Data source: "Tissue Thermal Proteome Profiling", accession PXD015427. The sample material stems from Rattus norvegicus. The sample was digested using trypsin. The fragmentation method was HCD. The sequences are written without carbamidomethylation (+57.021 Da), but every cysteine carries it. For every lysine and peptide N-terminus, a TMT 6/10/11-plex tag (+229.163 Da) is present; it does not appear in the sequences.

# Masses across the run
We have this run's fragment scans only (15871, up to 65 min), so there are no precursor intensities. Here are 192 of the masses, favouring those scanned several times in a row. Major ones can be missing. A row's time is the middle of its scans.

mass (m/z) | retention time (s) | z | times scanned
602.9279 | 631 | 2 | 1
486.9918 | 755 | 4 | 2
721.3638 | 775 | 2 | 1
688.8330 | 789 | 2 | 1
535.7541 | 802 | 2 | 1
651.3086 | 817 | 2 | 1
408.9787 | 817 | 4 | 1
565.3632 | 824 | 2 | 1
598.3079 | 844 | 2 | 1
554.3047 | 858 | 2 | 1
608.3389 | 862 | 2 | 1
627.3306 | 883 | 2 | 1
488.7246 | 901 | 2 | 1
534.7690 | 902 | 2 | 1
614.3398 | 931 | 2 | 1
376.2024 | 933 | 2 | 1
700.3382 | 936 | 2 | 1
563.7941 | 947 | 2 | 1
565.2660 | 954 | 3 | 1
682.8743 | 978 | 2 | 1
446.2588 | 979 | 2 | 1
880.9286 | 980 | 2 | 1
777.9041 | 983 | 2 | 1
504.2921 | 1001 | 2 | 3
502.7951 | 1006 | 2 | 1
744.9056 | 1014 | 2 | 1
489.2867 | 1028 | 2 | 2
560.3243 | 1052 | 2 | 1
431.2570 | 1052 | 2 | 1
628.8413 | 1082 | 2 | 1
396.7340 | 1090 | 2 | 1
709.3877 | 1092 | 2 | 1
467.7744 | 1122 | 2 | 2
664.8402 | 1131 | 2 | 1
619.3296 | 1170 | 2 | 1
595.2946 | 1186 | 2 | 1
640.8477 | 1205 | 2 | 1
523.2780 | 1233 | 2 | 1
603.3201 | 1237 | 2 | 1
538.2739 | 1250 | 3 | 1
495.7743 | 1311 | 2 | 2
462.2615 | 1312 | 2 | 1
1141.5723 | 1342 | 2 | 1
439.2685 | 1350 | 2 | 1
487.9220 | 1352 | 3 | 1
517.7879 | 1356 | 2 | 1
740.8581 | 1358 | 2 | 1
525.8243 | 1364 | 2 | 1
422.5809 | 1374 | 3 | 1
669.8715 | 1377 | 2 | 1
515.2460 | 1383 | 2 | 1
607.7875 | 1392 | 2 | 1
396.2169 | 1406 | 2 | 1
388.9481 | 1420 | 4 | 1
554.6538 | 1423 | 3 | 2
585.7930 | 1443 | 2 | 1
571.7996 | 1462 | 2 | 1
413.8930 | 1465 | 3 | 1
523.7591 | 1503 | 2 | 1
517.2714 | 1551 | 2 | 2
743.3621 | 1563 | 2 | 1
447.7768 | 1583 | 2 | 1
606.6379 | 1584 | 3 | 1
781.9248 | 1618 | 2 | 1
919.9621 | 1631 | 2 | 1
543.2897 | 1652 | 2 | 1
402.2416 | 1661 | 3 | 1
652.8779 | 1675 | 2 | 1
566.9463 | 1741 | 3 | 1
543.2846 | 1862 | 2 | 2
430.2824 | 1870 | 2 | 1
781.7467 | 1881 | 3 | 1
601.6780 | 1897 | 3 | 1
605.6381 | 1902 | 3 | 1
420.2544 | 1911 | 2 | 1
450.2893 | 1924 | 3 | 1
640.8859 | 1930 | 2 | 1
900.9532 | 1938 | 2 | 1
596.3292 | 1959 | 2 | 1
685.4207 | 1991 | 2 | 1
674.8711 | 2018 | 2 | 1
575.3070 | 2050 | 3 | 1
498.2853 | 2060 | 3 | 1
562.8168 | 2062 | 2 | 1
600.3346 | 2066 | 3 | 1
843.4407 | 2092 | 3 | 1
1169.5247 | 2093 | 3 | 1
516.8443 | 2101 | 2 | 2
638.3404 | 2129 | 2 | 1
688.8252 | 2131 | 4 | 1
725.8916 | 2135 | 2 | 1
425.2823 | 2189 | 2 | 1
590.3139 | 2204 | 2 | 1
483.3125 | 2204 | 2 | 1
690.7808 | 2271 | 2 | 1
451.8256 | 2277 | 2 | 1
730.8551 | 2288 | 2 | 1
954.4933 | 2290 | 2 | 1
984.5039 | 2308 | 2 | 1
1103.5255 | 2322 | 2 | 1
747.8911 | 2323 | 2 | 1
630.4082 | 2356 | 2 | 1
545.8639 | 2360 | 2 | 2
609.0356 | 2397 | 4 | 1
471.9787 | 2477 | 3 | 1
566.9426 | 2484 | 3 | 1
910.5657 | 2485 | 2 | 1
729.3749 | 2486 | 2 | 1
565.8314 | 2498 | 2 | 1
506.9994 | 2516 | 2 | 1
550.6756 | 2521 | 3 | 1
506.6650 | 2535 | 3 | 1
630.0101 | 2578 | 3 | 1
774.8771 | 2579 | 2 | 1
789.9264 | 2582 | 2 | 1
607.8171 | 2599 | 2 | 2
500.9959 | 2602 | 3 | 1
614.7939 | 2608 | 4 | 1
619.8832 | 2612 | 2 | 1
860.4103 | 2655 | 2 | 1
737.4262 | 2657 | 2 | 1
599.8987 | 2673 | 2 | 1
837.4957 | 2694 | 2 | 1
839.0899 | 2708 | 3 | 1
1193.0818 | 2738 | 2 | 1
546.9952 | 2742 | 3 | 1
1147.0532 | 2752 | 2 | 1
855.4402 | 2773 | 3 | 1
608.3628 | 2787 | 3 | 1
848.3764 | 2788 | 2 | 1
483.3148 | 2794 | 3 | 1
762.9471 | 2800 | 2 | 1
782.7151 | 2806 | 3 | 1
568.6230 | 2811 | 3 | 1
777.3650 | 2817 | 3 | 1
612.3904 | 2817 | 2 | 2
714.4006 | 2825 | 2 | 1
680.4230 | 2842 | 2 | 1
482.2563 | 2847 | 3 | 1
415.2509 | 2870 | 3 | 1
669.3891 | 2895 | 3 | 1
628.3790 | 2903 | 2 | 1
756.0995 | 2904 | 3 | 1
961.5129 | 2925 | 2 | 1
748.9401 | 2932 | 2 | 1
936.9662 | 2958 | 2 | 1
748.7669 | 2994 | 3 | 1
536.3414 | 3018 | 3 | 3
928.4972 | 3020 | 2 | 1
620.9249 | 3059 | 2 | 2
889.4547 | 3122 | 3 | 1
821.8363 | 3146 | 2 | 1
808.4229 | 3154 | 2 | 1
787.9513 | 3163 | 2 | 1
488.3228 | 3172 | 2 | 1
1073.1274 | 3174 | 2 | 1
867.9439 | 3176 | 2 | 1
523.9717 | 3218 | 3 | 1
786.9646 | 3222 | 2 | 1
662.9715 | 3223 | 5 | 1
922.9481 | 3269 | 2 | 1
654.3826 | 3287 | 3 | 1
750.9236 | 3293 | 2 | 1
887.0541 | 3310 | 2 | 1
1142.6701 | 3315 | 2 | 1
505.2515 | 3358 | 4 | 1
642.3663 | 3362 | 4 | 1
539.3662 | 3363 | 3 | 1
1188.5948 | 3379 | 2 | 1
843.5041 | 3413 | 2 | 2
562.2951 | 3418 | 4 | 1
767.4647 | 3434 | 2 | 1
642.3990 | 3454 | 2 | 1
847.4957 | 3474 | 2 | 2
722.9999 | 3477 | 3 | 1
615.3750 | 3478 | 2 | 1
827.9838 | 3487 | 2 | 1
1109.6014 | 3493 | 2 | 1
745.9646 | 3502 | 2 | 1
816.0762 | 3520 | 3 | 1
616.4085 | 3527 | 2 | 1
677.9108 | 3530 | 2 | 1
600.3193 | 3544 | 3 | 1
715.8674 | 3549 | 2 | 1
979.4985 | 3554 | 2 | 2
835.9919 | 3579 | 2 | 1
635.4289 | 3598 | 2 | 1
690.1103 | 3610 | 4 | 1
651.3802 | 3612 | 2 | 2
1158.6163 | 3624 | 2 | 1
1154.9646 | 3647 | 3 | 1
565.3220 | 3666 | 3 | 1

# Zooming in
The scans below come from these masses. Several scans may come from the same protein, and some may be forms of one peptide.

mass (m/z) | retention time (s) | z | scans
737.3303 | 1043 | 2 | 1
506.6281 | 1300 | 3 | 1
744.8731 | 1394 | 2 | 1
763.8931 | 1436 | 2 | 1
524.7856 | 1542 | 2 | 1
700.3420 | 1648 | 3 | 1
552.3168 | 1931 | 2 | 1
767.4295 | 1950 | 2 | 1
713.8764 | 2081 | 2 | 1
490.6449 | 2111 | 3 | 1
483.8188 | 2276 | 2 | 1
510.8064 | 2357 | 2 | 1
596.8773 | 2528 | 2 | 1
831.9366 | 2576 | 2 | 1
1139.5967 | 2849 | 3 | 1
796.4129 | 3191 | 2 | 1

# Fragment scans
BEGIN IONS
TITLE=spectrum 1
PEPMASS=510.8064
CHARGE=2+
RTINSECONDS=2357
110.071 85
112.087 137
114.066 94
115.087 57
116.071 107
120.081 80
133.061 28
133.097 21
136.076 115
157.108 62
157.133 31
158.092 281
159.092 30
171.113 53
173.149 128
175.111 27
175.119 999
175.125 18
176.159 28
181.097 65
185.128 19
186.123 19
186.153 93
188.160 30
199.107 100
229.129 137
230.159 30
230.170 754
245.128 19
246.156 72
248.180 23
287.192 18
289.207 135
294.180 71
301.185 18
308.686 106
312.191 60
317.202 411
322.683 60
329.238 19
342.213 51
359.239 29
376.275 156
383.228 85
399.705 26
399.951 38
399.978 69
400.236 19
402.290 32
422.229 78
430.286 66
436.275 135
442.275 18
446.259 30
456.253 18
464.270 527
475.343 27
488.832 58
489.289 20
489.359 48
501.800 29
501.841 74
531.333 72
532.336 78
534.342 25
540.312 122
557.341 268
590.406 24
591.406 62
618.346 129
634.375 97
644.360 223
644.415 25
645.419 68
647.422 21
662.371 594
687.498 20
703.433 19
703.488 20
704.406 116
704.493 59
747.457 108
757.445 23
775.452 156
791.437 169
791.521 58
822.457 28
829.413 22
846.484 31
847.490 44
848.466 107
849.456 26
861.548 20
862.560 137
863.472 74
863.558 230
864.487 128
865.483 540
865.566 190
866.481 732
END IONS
Labelled peaks: 175.12 [y1], 230.17 [intact tag], 662.37 [b4], 464.27 [b2], 317.20 [b1], 158.09 [y1-NH3], 557.34 [y5], 644.36 [b4-H2O], 775.45 [b5], 112.09 [immonium R-NH3], 229.13 [y2-NH3], 289.21 [a1], 436.28 [a2], 540.31 [y5-NH3], 704.41 [y6], 747.46 [a5], 199.11 [int PT], 634.38 [a4], 383.23 [int PTIA], 120.08 [immonium F], 246.16 [y2], 294.18 [int PTI-H2O], 181.10 [int PT-H2O], 157.11 [y1-H2O], 312.19 [int PTI], 171.11 [int PT-CO], 342.21 [y3-NH3], 157.13 [int IA-CO], 846.48 [b6], 446.26 [b2-H2O], 359.24 [y3], 501.80 [p-H2O 2+], 757.45 [b5-H2O], 185.13 [int IA], 245.13 [int FP], 442.28 [y4-H2O]
Hits:
1. SFPTIAR (confidence 90%)
From: Vir like m6A methyltransferase associated (Virma, D3ZKC9)

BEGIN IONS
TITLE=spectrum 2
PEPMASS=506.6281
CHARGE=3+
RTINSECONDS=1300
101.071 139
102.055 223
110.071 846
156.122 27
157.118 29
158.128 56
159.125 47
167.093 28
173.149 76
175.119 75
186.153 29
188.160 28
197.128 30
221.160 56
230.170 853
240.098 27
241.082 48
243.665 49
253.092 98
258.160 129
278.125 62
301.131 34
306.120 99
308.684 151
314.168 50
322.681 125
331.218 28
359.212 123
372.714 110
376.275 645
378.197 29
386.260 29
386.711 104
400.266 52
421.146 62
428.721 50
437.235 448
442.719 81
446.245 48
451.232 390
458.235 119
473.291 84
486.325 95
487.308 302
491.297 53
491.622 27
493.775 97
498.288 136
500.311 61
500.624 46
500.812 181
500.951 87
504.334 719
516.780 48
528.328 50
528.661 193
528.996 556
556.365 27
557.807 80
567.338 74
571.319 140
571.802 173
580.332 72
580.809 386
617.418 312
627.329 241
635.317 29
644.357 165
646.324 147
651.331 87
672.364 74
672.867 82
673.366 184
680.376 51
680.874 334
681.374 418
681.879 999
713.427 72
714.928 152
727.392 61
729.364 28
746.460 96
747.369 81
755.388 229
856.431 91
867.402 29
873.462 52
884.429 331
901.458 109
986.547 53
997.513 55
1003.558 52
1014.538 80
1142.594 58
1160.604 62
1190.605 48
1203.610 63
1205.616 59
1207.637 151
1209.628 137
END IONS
Labelled peaks: 230.17 [intact tag], 504.33 [y2], 376.28 [y1], 451.23 [b5 2+], 884.43 [b5-NH3], 617.42 [y3], 487.31 [y2-NH3], 627.33 [b3-NH3], 755.39 [b4-NH3], 102.06 [immonium E], 571.80 [b7 2+], 644.36 [b3], 101.07 [immonium Q], 498.29 [b2-NH3], 258.16 [b2 2+], 322.68 [b3 2+], 359.21 [b1], 901.46 [b5], 386.71 [b4 2+], 493.78 [y6-NH3 2+], 746.46 [y4], 486.33 [y2-H2O], 500.95 [p-NH3 3+], 442.72 [b5-NH3 2+], 1014.54 [b6], 580.33 [y7 2+], 1142.59 [b7], 997.51 [b6-NH3], 986.55 [a6], 873.46 [a5], 1003.56 [y6], 314.17 [b3-NH3 2+], 500.62 [p-H2O 3+], 378.20 [b4-NH3 2+], 331.22 [a1]
Hits:
1. EREQELQK (confidence 99%)
From: Spectrin alpha chain, erythrocytic 1 (Spta1, D4A678)

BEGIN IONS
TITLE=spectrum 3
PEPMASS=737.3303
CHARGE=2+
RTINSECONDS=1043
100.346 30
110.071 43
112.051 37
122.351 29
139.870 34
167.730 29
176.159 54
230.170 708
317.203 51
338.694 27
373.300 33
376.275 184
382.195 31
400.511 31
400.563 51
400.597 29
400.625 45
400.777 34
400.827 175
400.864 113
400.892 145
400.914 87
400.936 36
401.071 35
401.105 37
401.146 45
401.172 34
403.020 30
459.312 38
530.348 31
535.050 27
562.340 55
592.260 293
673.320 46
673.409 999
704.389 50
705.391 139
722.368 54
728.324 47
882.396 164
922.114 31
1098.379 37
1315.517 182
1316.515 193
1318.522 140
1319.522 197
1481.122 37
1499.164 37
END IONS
Labelled peaks: 230.17 [intact tag], 592.26 [b3], 376.28 [y1], 882.40 [y5], 562.34 [y3], 722.37 [y4], 317.20 [b1], 728.32 [p-H2O 2+], 1098.38 [b7]
Hits:
1. SCDCCGEK (confidence 99%)
From: Telomere-associated protein RIF1 (Rif1, A0A8I6AHX2)

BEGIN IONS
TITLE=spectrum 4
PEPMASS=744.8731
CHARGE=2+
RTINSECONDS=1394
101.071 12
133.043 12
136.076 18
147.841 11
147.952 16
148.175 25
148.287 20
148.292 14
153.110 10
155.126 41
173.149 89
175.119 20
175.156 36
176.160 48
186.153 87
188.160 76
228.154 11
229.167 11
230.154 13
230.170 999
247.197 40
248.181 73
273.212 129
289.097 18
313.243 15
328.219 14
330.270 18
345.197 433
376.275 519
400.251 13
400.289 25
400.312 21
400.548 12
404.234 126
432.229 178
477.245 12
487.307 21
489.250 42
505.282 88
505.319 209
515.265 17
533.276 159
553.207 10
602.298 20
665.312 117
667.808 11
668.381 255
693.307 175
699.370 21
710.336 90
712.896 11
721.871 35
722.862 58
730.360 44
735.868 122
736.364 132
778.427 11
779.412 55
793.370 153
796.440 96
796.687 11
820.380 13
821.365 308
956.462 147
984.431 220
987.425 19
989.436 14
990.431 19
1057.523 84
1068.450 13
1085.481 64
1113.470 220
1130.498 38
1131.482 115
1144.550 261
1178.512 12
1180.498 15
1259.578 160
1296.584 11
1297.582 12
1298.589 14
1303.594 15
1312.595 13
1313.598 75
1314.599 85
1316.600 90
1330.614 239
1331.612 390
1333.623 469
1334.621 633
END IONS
Labelled peaks: 230.17 [intact tag], 376.28 [y1], 345.20 [b1], 821.37 [b5], 1144.55 [y7], 668.38 [y3], 984.43 [b6], 1113.47 [b7], 505.32 [y2], 432.23 [b2], 693.31 [b4], 533.28 [b3], 793.37 [a5], 956.46 [y5], 736.36 [p-NH3 2+], 404.23 [a2], 735.87 [p-H2O 2+], 665.31 [a4], 796.44 [y4], 505.28 [a3], 1057.52 [y6], 1085.48 [a7], 779.41 [y4-NH3], 487.31 [y2-H2O], 289.10 [int CQ], 136.08 [immonium Y], 515.27 [b3-H2O], 133.04 [immonium C(cam)], 101.07 [immonium Q], 778.43 [y4-H2O], 553.21 [int TCQY]
Hits:
1. DSTCQYEK (confidence 99%)
From: GRIP and coiled-coil domain-containing protein 2 (Gcc2, D3ZZL9)

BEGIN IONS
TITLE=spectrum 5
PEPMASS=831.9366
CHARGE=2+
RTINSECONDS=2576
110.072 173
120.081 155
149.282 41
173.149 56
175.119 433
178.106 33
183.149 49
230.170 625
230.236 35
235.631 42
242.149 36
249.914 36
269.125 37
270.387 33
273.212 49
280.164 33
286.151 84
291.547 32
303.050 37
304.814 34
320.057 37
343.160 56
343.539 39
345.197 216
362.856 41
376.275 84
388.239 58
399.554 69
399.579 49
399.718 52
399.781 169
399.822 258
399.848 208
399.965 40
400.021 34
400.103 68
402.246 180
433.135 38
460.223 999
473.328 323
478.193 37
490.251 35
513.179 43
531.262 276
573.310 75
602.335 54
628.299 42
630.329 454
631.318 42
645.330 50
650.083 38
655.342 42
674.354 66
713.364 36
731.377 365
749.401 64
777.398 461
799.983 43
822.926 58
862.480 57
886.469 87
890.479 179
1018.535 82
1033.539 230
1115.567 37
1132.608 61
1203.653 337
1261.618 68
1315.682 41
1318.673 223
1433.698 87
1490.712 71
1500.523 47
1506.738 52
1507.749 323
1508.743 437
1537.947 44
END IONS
Labelled peaks: 460.22 [b2], 230.17 [intact tag], 777.40 [b5], 630.33 [b4], 175.12 [y1], 1203.65 [y10], 531.26 [b3], 1033.54 [y8], 1318.67 [y11], 345.20 [b1], 402.25 [y3], 890.48 [b6], 120.08 [immonium F], 886.47 [y7], 286.15 [y2-NH3], 1018.54 [b7], 1261.62 [b9], 749.40 [a5], 1132.61 [y9], 822.93 [p-H2O 2+], 343.16 [int NEV], 602.34 [a4], 645.33 [y5], 628.30 [y5-NH3], 242.15 [int LQ]
Hits:
1. DDAVFLQNEVQR (confidence 99%)
From: Protein 4.2 (Epb42, A6HPL9)

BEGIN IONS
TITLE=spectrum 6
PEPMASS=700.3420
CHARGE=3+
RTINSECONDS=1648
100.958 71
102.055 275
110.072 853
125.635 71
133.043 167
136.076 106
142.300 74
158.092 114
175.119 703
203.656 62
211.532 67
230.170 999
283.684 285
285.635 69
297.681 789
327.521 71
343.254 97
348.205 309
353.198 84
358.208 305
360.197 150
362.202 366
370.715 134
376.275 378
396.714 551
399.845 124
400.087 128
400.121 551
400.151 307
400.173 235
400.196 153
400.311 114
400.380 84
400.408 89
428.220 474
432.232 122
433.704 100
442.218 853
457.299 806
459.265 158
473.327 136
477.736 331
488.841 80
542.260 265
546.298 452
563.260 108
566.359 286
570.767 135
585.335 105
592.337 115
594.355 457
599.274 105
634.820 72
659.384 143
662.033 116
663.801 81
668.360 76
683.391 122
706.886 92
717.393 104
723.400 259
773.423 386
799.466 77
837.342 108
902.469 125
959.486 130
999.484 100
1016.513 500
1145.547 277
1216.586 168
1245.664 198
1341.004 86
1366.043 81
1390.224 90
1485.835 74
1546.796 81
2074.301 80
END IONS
Labelled peaks: 230.17 [intact tag], 110.07 [immonium H], 442.22 [b5 2+], 457.30 [b2], 297.68 [b3 2+], 175.12 [y1], 1016.51 [y10], 594.36 [b3], 546.30 [y5], 773.42 [y7], 362.20 [b4 2+], 477.74 [b6 2+], 566.36 [a3], 1145.55 [y11], 102.06 [immonium E], 542.26 [b7 2+], 723.40 [b4], 1216.59 [y12], 133.04 [immonium C(cam)], 459.27 [y4], 360.20 [y3], 659.38 [y6], 570.77 [b8 2+], 959.49 [y9], 902.47 [y8], 158.09 [y1-NH3], 599.27 [b9 2+], 433.70 [b5-NH3 2+], 999.48 [y10-NH3], 343.25 [b1], 353.20 [b4-H2O 2+], 663.80 [b10 2+]
Hits:
1. LNHECAEGGENLSVGQR (confidence 99%)
From: Multidrug resistance-associated protein 1 (Abcc1, Q8CG09)

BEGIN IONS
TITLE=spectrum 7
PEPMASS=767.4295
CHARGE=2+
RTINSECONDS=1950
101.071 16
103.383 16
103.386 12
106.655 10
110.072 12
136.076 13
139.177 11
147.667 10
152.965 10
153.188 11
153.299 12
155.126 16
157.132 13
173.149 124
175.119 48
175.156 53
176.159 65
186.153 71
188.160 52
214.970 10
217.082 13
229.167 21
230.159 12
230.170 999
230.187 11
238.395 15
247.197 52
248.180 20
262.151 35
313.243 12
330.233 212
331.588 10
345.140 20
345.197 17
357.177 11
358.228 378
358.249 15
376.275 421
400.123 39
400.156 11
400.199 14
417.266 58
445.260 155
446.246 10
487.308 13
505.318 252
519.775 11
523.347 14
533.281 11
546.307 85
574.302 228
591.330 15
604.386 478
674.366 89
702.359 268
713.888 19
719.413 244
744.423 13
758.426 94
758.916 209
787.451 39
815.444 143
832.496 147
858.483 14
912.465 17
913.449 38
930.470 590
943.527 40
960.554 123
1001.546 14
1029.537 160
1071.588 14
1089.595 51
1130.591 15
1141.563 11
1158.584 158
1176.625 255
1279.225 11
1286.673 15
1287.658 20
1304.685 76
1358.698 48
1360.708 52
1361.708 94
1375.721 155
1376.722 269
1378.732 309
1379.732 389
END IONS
Labelled peaks: 230.17 [intact tag], 930.47 [b6], 604.39 [y3], 376.28 [y1], 358.23 [b1], 702.36 [b4], 1176.63 [y8], 505.32 [y2], 719.41 [y4], 574.30 [b3], 330.23 [a1], 758.92 [p-NH3 2+], 1029.54 [b7], 1158.58 [b8], 445.26 [b2], 832.50 [y5], 815.44 [b5], 960.55 [y6], 758.43 [p-H2O 2+], 674.37 [a4], 546.31 [a3], 417.27 [a2], 1089.60 [y7], 943.53 [y6-NH3], 787.45 [a5], 913.45 [b6-NH3], 345.14 [int SEQ], 912.47 [b6-H2O], 101.07 [immonium Q], 1130.59 [a8], 1001.55 [a7], 1071.59 [y7-H2O], 487.31 [y2-H2O], 217.08 [int SE], 1141.56 [b8-NH3], 357.18 [int QLD]
Hits:
1. QSEQLDVEK (confidence 99%)
From: GRIP and coiled-coil domain-containing protein 2 (Gcc2, D3ZZL9)

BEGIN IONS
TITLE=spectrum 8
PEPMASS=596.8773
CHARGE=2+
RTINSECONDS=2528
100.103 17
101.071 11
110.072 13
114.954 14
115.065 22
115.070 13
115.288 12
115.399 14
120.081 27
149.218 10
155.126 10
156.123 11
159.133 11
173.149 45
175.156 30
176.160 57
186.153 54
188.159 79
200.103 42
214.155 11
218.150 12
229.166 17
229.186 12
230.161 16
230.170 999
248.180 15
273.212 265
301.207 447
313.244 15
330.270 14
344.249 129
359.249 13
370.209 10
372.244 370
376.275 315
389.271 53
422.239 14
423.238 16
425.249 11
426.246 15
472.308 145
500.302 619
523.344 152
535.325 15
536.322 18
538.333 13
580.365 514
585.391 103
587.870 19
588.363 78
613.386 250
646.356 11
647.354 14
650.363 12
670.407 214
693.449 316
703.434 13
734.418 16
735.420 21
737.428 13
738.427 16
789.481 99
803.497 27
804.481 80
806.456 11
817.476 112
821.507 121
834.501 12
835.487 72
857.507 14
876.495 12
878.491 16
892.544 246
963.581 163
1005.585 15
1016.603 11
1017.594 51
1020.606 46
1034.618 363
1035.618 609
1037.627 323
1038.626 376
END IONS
Labelled peaks: 230.17 [intact tag], 500.30 [b3], 580.37 [y3], 301.21 [b1], 372.24 [b2], 693.45 [y4], 376.28 [y1], 273.21 [a1], 613.39 [b4], 892.54 [y6], 670.41 [b5], 523.34 [y2], 472.31 [a3], 344.25 [a2], 821.51 [y5], 817.48 [b6], 585.39 [a4], 789.48 [a6], 804.48 [y5-NH3], 588.36 [p-NH3 2+], 200.10 [int AQ], 120.08 [immonium F], 587.87 [p-H2O 2+], 359.25 [y1-NH3], 101.07 [immonium Q], 370.21 [int AQLG]
Hits:
1. AAQLGFK (confidence 99%)
From: Dihydrolipoyl dehydrogenase, mitochondrial (Dld, Q6P6R2)

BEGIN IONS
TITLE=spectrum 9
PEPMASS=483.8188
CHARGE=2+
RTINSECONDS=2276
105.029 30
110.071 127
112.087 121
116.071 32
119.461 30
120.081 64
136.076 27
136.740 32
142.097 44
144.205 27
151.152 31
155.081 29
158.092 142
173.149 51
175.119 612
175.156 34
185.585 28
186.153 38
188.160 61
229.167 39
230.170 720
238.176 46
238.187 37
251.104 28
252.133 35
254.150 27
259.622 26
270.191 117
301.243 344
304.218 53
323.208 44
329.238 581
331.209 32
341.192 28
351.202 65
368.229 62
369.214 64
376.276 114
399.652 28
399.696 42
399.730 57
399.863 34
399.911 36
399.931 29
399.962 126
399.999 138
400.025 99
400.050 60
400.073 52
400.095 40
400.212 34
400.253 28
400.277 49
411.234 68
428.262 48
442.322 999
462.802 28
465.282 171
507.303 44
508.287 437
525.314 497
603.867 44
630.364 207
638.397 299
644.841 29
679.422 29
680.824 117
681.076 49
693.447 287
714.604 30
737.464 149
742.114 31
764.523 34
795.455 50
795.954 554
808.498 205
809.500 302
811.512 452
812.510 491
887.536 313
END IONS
Labelled peaks: 442.32 [b2], 230.17 [intact tag], 175.12 [y1], 329.24 [b1], 525.31 [y5], 508.29 [y5-NH3], 301.24 [a1], 638.40 [y6], 693.45 [b5], 158.09 [y1-NH3], 112.09 [immonium R-NH3], 411.23 [y4-NH3], 351.20 [int PPGV], 428.26 [y4], 252.13 [int PPG], 331.21 [y3], 155.08 [int PG], 254.15 [int PGV]
Hits:
1. VIPPGVR (confidence 99%)
From: Vir like m6A methyltransferase associated (Virma, D3ZKC9)

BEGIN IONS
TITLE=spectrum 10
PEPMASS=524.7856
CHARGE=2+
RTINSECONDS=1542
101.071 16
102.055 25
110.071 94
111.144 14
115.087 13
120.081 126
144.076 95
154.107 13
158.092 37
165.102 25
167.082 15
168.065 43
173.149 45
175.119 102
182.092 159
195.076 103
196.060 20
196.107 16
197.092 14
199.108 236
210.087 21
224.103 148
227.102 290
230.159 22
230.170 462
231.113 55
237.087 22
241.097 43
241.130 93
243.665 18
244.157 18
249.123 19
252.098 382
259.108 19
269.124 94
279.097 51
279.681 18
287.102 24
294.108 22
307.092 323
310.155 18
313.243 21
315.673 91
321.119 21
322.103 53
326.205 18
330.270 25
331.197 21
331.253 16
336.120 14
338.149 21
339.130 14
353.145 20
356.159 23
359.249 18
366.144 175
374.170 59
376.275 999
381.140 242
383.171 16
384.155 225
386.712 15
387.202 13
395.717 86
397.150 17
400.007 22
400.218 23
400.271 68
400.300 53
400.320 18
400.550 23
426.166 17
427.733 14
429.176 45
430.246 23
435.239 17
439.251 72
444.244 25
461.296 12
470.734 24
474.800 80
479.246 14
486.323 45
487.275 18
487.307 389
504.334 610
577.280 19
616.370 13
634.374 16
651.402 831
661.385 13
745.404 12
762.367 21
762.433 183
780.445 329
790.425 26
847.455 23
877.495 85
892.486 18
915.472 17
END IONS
Labelled peaks: nothing assigned
Hits: none found

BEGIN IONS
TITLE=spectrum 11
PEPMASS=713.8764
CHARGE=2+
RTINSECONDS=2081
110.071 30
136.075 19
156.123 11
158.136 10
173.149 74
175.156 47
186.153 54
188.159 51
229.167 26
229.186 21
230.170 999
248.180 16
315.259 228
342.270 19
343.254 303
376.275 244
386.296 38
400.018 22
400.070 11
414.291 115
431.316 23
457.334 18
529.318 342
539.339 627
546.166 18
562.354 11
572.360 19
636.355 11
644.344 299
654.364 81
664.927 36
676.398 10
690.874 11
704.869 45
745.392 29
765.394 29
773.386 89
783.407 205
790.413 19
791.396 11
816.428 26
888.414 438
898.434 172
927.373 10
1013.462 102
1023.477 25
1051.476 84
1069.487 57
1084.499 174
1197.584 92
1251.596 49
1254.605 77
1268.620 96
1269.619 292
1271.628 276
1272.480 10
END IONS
Labelled peaks: 230.17 [intact tag], 539.34 [y2], 888.41 [b6], 529.32 [b3], 343.25 [b1], 644.34 [b4], 376.28 [y1], 315.26 [a1], 783.41 [y4], 1084.50 [y7], 898.43 [y5], 414.29 [b2], 1013.46 [y6], 773.39 [b5], 1051.48 [b7], 654.36 [y3], 704.87 [p-H2O 2+], 386.30 [a2], 765.39 [y4-H2O], 745.39 [a5], 1023.48 [a7], 136.08 [immonium Y], 636.36 [y3-H2O]
Hits:
1. LADDEDYK (confidence 99%)
From: Spectrin alpha chain, erythrocytic 1 (Spta1, D4A678)

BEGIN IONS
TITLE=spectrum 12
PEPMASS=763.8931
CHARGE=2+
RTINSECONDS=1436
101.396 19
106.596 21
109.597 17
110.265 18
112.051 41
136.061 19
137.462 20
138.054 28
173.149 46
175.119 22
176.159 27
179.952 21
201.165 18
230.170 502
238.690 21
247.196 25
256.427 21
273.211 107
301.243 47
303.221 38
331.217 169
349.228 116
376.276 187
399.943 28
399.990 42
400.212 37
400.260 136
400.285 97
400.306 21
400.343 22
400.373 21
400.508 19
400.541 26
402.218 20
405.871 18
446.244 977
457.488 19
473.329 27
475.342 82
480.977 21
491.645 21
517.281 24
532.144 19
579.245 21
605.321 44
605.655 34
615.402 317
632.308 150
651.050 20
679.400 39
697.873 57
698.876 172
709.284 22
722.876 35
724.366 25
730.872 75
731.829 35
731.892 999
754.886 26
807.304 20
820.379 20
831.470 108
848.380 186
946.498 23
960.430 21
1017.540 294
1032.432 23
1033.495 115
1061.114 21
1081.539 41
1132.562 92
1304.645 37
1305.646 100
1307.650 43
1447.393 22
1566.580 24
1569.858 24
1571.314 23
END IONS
Labelled peaks: 731.89 [p-CH4SO 2+], 446.24 [b2], 230.17 [intact tag], 615.40 [y4-CH4SO], 1017.54 [y8-CH4SO], 376.28 [y1], 848.38 [b6], 331.22 [b1], 632.31 [b4], 1132.56 [y9-CH4SO], 475.34 [y2], 1081.54 [y8], 679.40 [y4], 303.22 [a1], 754.89 [p-H2O 2+], 517.28 [b3], 946.50 [y7-CH4SO]
Hits:
1. TN(+0.98)ADTDGM(+15.99)VK (confidence 99%)
From: Dihydrolipoyl dehydrogenase, mitochondrial (Dld, Q6P6R2)

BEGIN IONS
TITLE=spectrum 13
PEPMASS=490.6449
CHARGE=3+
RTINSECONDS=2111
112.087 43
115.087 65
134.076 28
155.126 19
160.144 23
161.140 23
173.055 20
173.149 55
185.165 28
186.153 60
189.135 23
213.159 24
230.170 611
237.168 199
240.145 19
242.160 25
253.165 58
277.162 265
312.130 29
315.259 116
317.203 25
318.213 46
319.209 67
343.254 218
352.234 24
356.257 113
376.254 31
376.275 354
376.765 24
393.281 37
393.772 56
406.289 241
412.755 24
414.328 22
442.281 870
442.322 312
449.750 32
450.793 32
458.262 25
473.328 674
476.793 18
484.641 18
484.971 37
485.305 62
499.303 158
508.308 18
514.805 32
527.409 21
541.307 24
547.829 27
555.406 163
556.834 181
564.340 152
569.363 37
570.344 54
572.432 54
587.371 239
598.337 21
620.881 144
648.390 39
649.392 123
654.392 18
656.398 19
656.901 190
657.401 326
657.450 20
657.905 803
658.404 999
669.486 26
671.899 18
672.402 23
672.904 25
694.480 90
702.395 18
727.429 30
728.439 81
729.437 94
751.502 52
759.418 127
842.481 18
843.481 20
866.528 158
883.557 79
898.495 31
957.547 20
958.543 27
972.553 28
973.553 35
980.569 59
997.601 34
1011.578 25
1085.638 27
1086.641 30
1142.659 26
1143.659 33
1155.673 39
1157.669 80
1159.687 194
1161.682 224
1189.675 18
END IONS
Labelled peaks: 442.28 [b6 2+], 473.33 [y2], 230.17 [intact tag], 376.28 [y1], 442.32 [b2], 587.37 [y3], 343.25 [b1], 237.17 [y2 2+], 555.41 [b3], 866.53 [b6-NH3], 499.30 [b7 2+], 564.34 [y8 2+], 759.42 [y5], 315.26 [a1], 356.26 [b4 2+], 694.48 [b4-NH3], 883.56 [b6], 485.31 [p-NH3 3+ isotope], 980.57 [b7-NH3], 570.34 [y3-NH3], 751.50 [b5-NH3], 112.09 [immonium R-NH3], 569.36 [y3-H2O], 484.97 [p-NH3 3+], 997.60 [b7], 514.81 [y7 2+], 449.75 [y6-NH3 2+], 376.25 [b5-NH3 2+], 898.50 [y6-NH3], 185.17 [int VL-CO], 547.83 [b8 2+], 458.26 [y6 2+], 1011.58 [y7-NH3], 213.16 [int VL], 414.33 [a2], 527.41 [a3], 173.06 [int GD], 484.64 [p-H2O 3+], 702.40 [y4]
Hits:
1. IVLRGDNPK (confidence 99%)
From: Signal peptidase complex subunit 3 (rCG_59085, A6JPH3)

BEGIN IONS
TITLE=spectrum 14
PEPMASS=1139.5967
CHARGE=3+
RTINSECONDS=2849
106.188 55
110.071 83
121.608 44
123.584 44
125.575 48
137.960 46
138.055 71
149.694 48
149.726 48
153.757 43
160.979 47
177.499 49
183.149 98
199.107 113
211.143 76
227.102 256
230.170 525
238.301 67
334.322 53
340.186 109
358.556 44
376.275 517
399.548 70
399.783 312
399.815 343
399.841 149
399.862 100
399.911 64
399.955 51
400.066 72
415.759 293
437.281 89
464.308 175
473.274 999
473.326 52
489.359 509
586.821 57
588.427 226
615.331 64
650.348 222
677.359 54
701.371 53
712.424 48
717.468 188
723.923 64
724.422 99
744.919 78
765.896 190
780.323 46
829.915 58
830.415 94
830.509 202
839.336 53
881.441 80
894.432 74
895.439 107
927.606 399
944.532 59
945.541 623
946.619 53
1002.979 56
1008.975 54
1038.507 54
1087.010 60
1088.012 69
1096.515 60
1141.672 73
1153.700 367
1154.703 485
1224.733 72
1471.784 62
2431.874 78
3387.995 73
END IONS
Labelled peaks: 473.27 [b5 2+], 945.54 [b5], 230.17 [intact tag], 376.28 [y1], 489.36 [y2], 1154.70 [y8 isotope], 927.61 [y6], 1153.70 [y8], 415.76 [b4 2+], 227.10 [int PE], 588.43 [y3], 650.35 [b9 2+], 830.51 [b4], 717.47 [y4], 464.31 [y6 2+], 199.11 [int PE-CO], 340.19 [int EPL], 183.15 [int PL-CO], 830.42 [b12 2+ isotope], 211.14 [int PL], 894.43 [b13 2+], 1224.73 [y9], 1087.01 [b18-H2O 2+], 829.92 [b12 2+]
Hits:
1. GKADDPEGATEEETGGTSAPEPLEVIK at M+2 (confidence 90%)
From: Kelch domain containing 4 (Klhdc4, D3ZU48)

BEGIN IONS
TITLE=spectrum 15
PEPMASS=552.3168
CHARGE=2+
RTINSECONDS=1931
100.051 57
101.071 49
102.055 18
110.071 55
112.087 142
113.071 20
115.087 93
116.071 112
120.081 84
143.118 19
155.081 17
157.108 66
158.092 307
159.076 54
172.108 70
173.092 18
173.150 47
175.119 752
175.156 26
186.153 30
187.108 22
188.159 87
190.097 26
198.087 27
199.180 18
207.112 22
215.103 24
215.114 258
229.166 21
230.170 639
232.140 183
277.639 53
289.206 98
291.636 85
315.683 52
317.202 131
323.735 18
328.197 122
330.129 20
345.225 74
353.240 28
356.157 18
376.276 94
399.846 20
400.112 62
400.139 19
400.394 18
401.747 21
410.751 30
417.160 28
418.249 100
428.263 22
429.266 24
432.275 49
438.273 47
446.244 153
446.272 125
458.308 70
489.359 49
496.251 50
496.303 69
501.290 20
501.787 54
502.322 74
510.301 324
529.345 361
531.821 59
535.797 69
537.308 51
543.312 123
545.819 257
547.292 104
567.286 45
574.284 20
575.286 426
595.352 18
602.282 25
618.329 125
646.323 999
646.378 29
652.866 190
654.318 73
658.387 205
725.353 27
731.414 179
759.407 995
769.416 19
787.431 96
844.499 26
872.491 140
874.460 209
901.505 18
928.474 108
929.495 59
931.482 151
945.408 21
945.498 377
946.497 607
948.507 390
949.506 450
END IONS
Labelled peaks: 646.32 [b4], 759.41 [b5], 175.12 [y1], 230.17 [intact tag], 575.29 [b3], 529.35 [y5], 158.09 [y1-NH3], 215.11 [y2-NH3], 658.39 [y6], 232.14 [y2], 731.41 [a5], 446.24 [b2], 112.09 [immonium R-NH3], 872.49 [b6], 317.20 [b1], 618.33 [a4], 543.31 [p-H2O 2+], 328.20 [y3-NH3], 547.29 [a3], 418.25 [a2], 289.21 [a1], 787.43 [y7], 345.23 [y3], 458.31 [y4], 157.11 [y1-H2O], 844.50 [a6], 330.13 [int EEA], 769.42 [y7-H2O], 102.06 [immonium E]
Hits:
1. SEEALIGR (confidence 99%)
From: Telomere-associated protein RIF1 (Rif1, A0A8I6AHX2)

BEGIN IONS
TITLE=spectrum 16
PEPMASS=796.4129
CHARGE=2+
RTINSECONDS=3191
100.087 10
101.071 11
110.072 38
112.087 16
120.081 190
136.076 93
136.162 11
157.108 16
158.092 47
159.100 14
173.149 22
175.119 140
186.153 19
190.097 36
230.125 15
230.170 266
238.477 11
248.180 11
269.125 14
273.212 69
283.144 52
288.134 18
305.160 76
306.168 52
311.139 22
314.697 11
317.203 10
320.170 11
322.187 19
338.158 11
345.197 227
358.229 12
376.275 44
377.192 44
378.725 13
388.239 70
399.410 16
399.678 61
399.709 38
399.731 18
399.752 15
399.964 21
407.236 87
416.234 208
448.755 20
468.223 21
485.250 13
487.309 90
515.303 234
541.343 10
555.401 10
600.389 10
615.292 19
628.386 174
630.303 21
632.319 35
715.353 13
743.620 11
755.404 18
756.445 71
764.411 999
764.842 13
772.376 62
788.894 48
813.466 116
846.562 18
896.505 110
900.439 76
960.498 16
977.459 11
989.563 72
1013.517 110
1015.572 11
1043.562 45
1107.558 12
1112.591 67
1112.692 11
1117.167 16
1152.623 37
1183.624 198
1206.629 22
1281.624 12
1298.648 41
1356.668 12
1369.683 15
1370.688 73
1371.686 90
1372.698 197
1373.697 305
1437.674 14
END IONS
Labelled peaks: 764.41 [p-CH4SO 2+], 230.17 [intact tag], 515.30 [b3], 345.20 [b1], 416.23 [b2], 1183.62 [y10-CH4SO], 120.08 [immonium F], 628.39 [b4], 175.12 [y1], 813.47 [b6], 1013.52 [y8-CH4SO], 896.51 [b7-CH4SO], 136.08 [immonium Y], 487.31 [a3], 305.16 [y2-NH3], 900.44 [y7-CH4SO], 756.45 [b5], 388.24 [a2], 1112.59 [y9-CH4SO], 772.38 [y6-CH4SO], 158.09 [y1-NH3], 632.32 [y4], 1206.63 [b9-CH4SO], 468.22 [y3-NH3], 322.19 [y2], 615.29 [y4-NH3], 157.11 [y1-H2O], 960.50 [b7], 112.09 [immonium R-NH3], 485.25 [y3], 715.35 [y5-CH4SO], 101.07 [immonium Q], 600.39 [a4], 317.20 [a1]
Hits:
1. DAVLQGM(+15.99)FYFR (confidence 99%)
From: Glutamate--cysteine ligase catalytic subunit (Gclc, P19468)

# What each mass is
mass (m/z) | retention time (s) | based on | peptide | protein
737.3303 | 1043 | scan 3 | SCDCCGEK | Rif1
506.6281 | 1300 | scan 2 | EREQELQK | Spta1
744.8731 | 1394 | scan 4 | DSTCQYEK | Gcc2
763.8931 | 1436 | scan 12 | TN(+0.98)ADTDGM(+15.99)VK | Dld
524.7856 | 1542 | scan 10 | unlabelled | -
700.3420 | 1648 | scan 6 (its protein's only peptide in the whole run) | LNHECAEGGENLSVGQR | Abcc1 (rests on one peptide)
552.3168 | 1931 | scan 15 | SEEALIGR | Rif1
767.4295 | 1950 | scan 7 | QSEQLDVEK | Gcc2
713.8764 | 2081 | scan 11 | LADDEDYK | Spta1
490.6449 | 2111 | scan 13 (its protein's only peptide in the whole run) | IVLRGDNPK | Signal peptidase complex subunit 3 (A6JPH3) (rests on one peptide)
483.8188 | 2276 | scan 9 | VIPPGVR | Virma
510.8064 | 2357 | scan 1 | SFPTIAR | Virma
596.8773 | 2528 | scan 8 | AAQLGFK | Dld
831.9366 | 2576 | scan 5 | DDAVFLQNEVQR | Epb42
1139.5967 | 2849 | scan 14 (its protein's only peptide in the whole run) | GKADDPEGATEEETGGTSAPEPLEVIK at M+2 | Klhdc4 (rests on one peptide)
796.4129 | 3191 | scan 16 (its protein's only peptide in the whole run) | DAVLQGM(+15.99)FYFR | Gclc (rests on one peptide)

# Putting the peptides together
- Scans 1 and 9: 2 peptides of Vir like m6A methyltransferase associated (Virma, D3ZKC9). These scans cover residues 168-174 and 778-784 of its 1931 residues.
- Scans 2 and 11: 2 peptides of Spectrin alpha chain, erythrocytic 1 (Spta1, D4A678). These scans cover residues 602-609 and 2136-2143 of its 2415 residues.
- Scans 3 and 15: 2 peptides of Telomere-associated protein RIF1 (Rif1, A0A8I6AHX2). These scans cover residues 1704-1711 and 2014-2021 of its 2430 residues.
- Scans 4 and 7: 2 peptides of GRIP and coiled-coil domain-containing protein 2 (Gcc2, D3ZZL9). These scans cover residues 1020-1028 and 1047-1054 of its 1679 residues.
- Scans 8 and 12: 2 peptides of Dihydrolipoyl dehydrogenase, mitochondrial (Dld, Q6P6R2). These scans cover residues 60-66 and 431-440 of its 509 residues.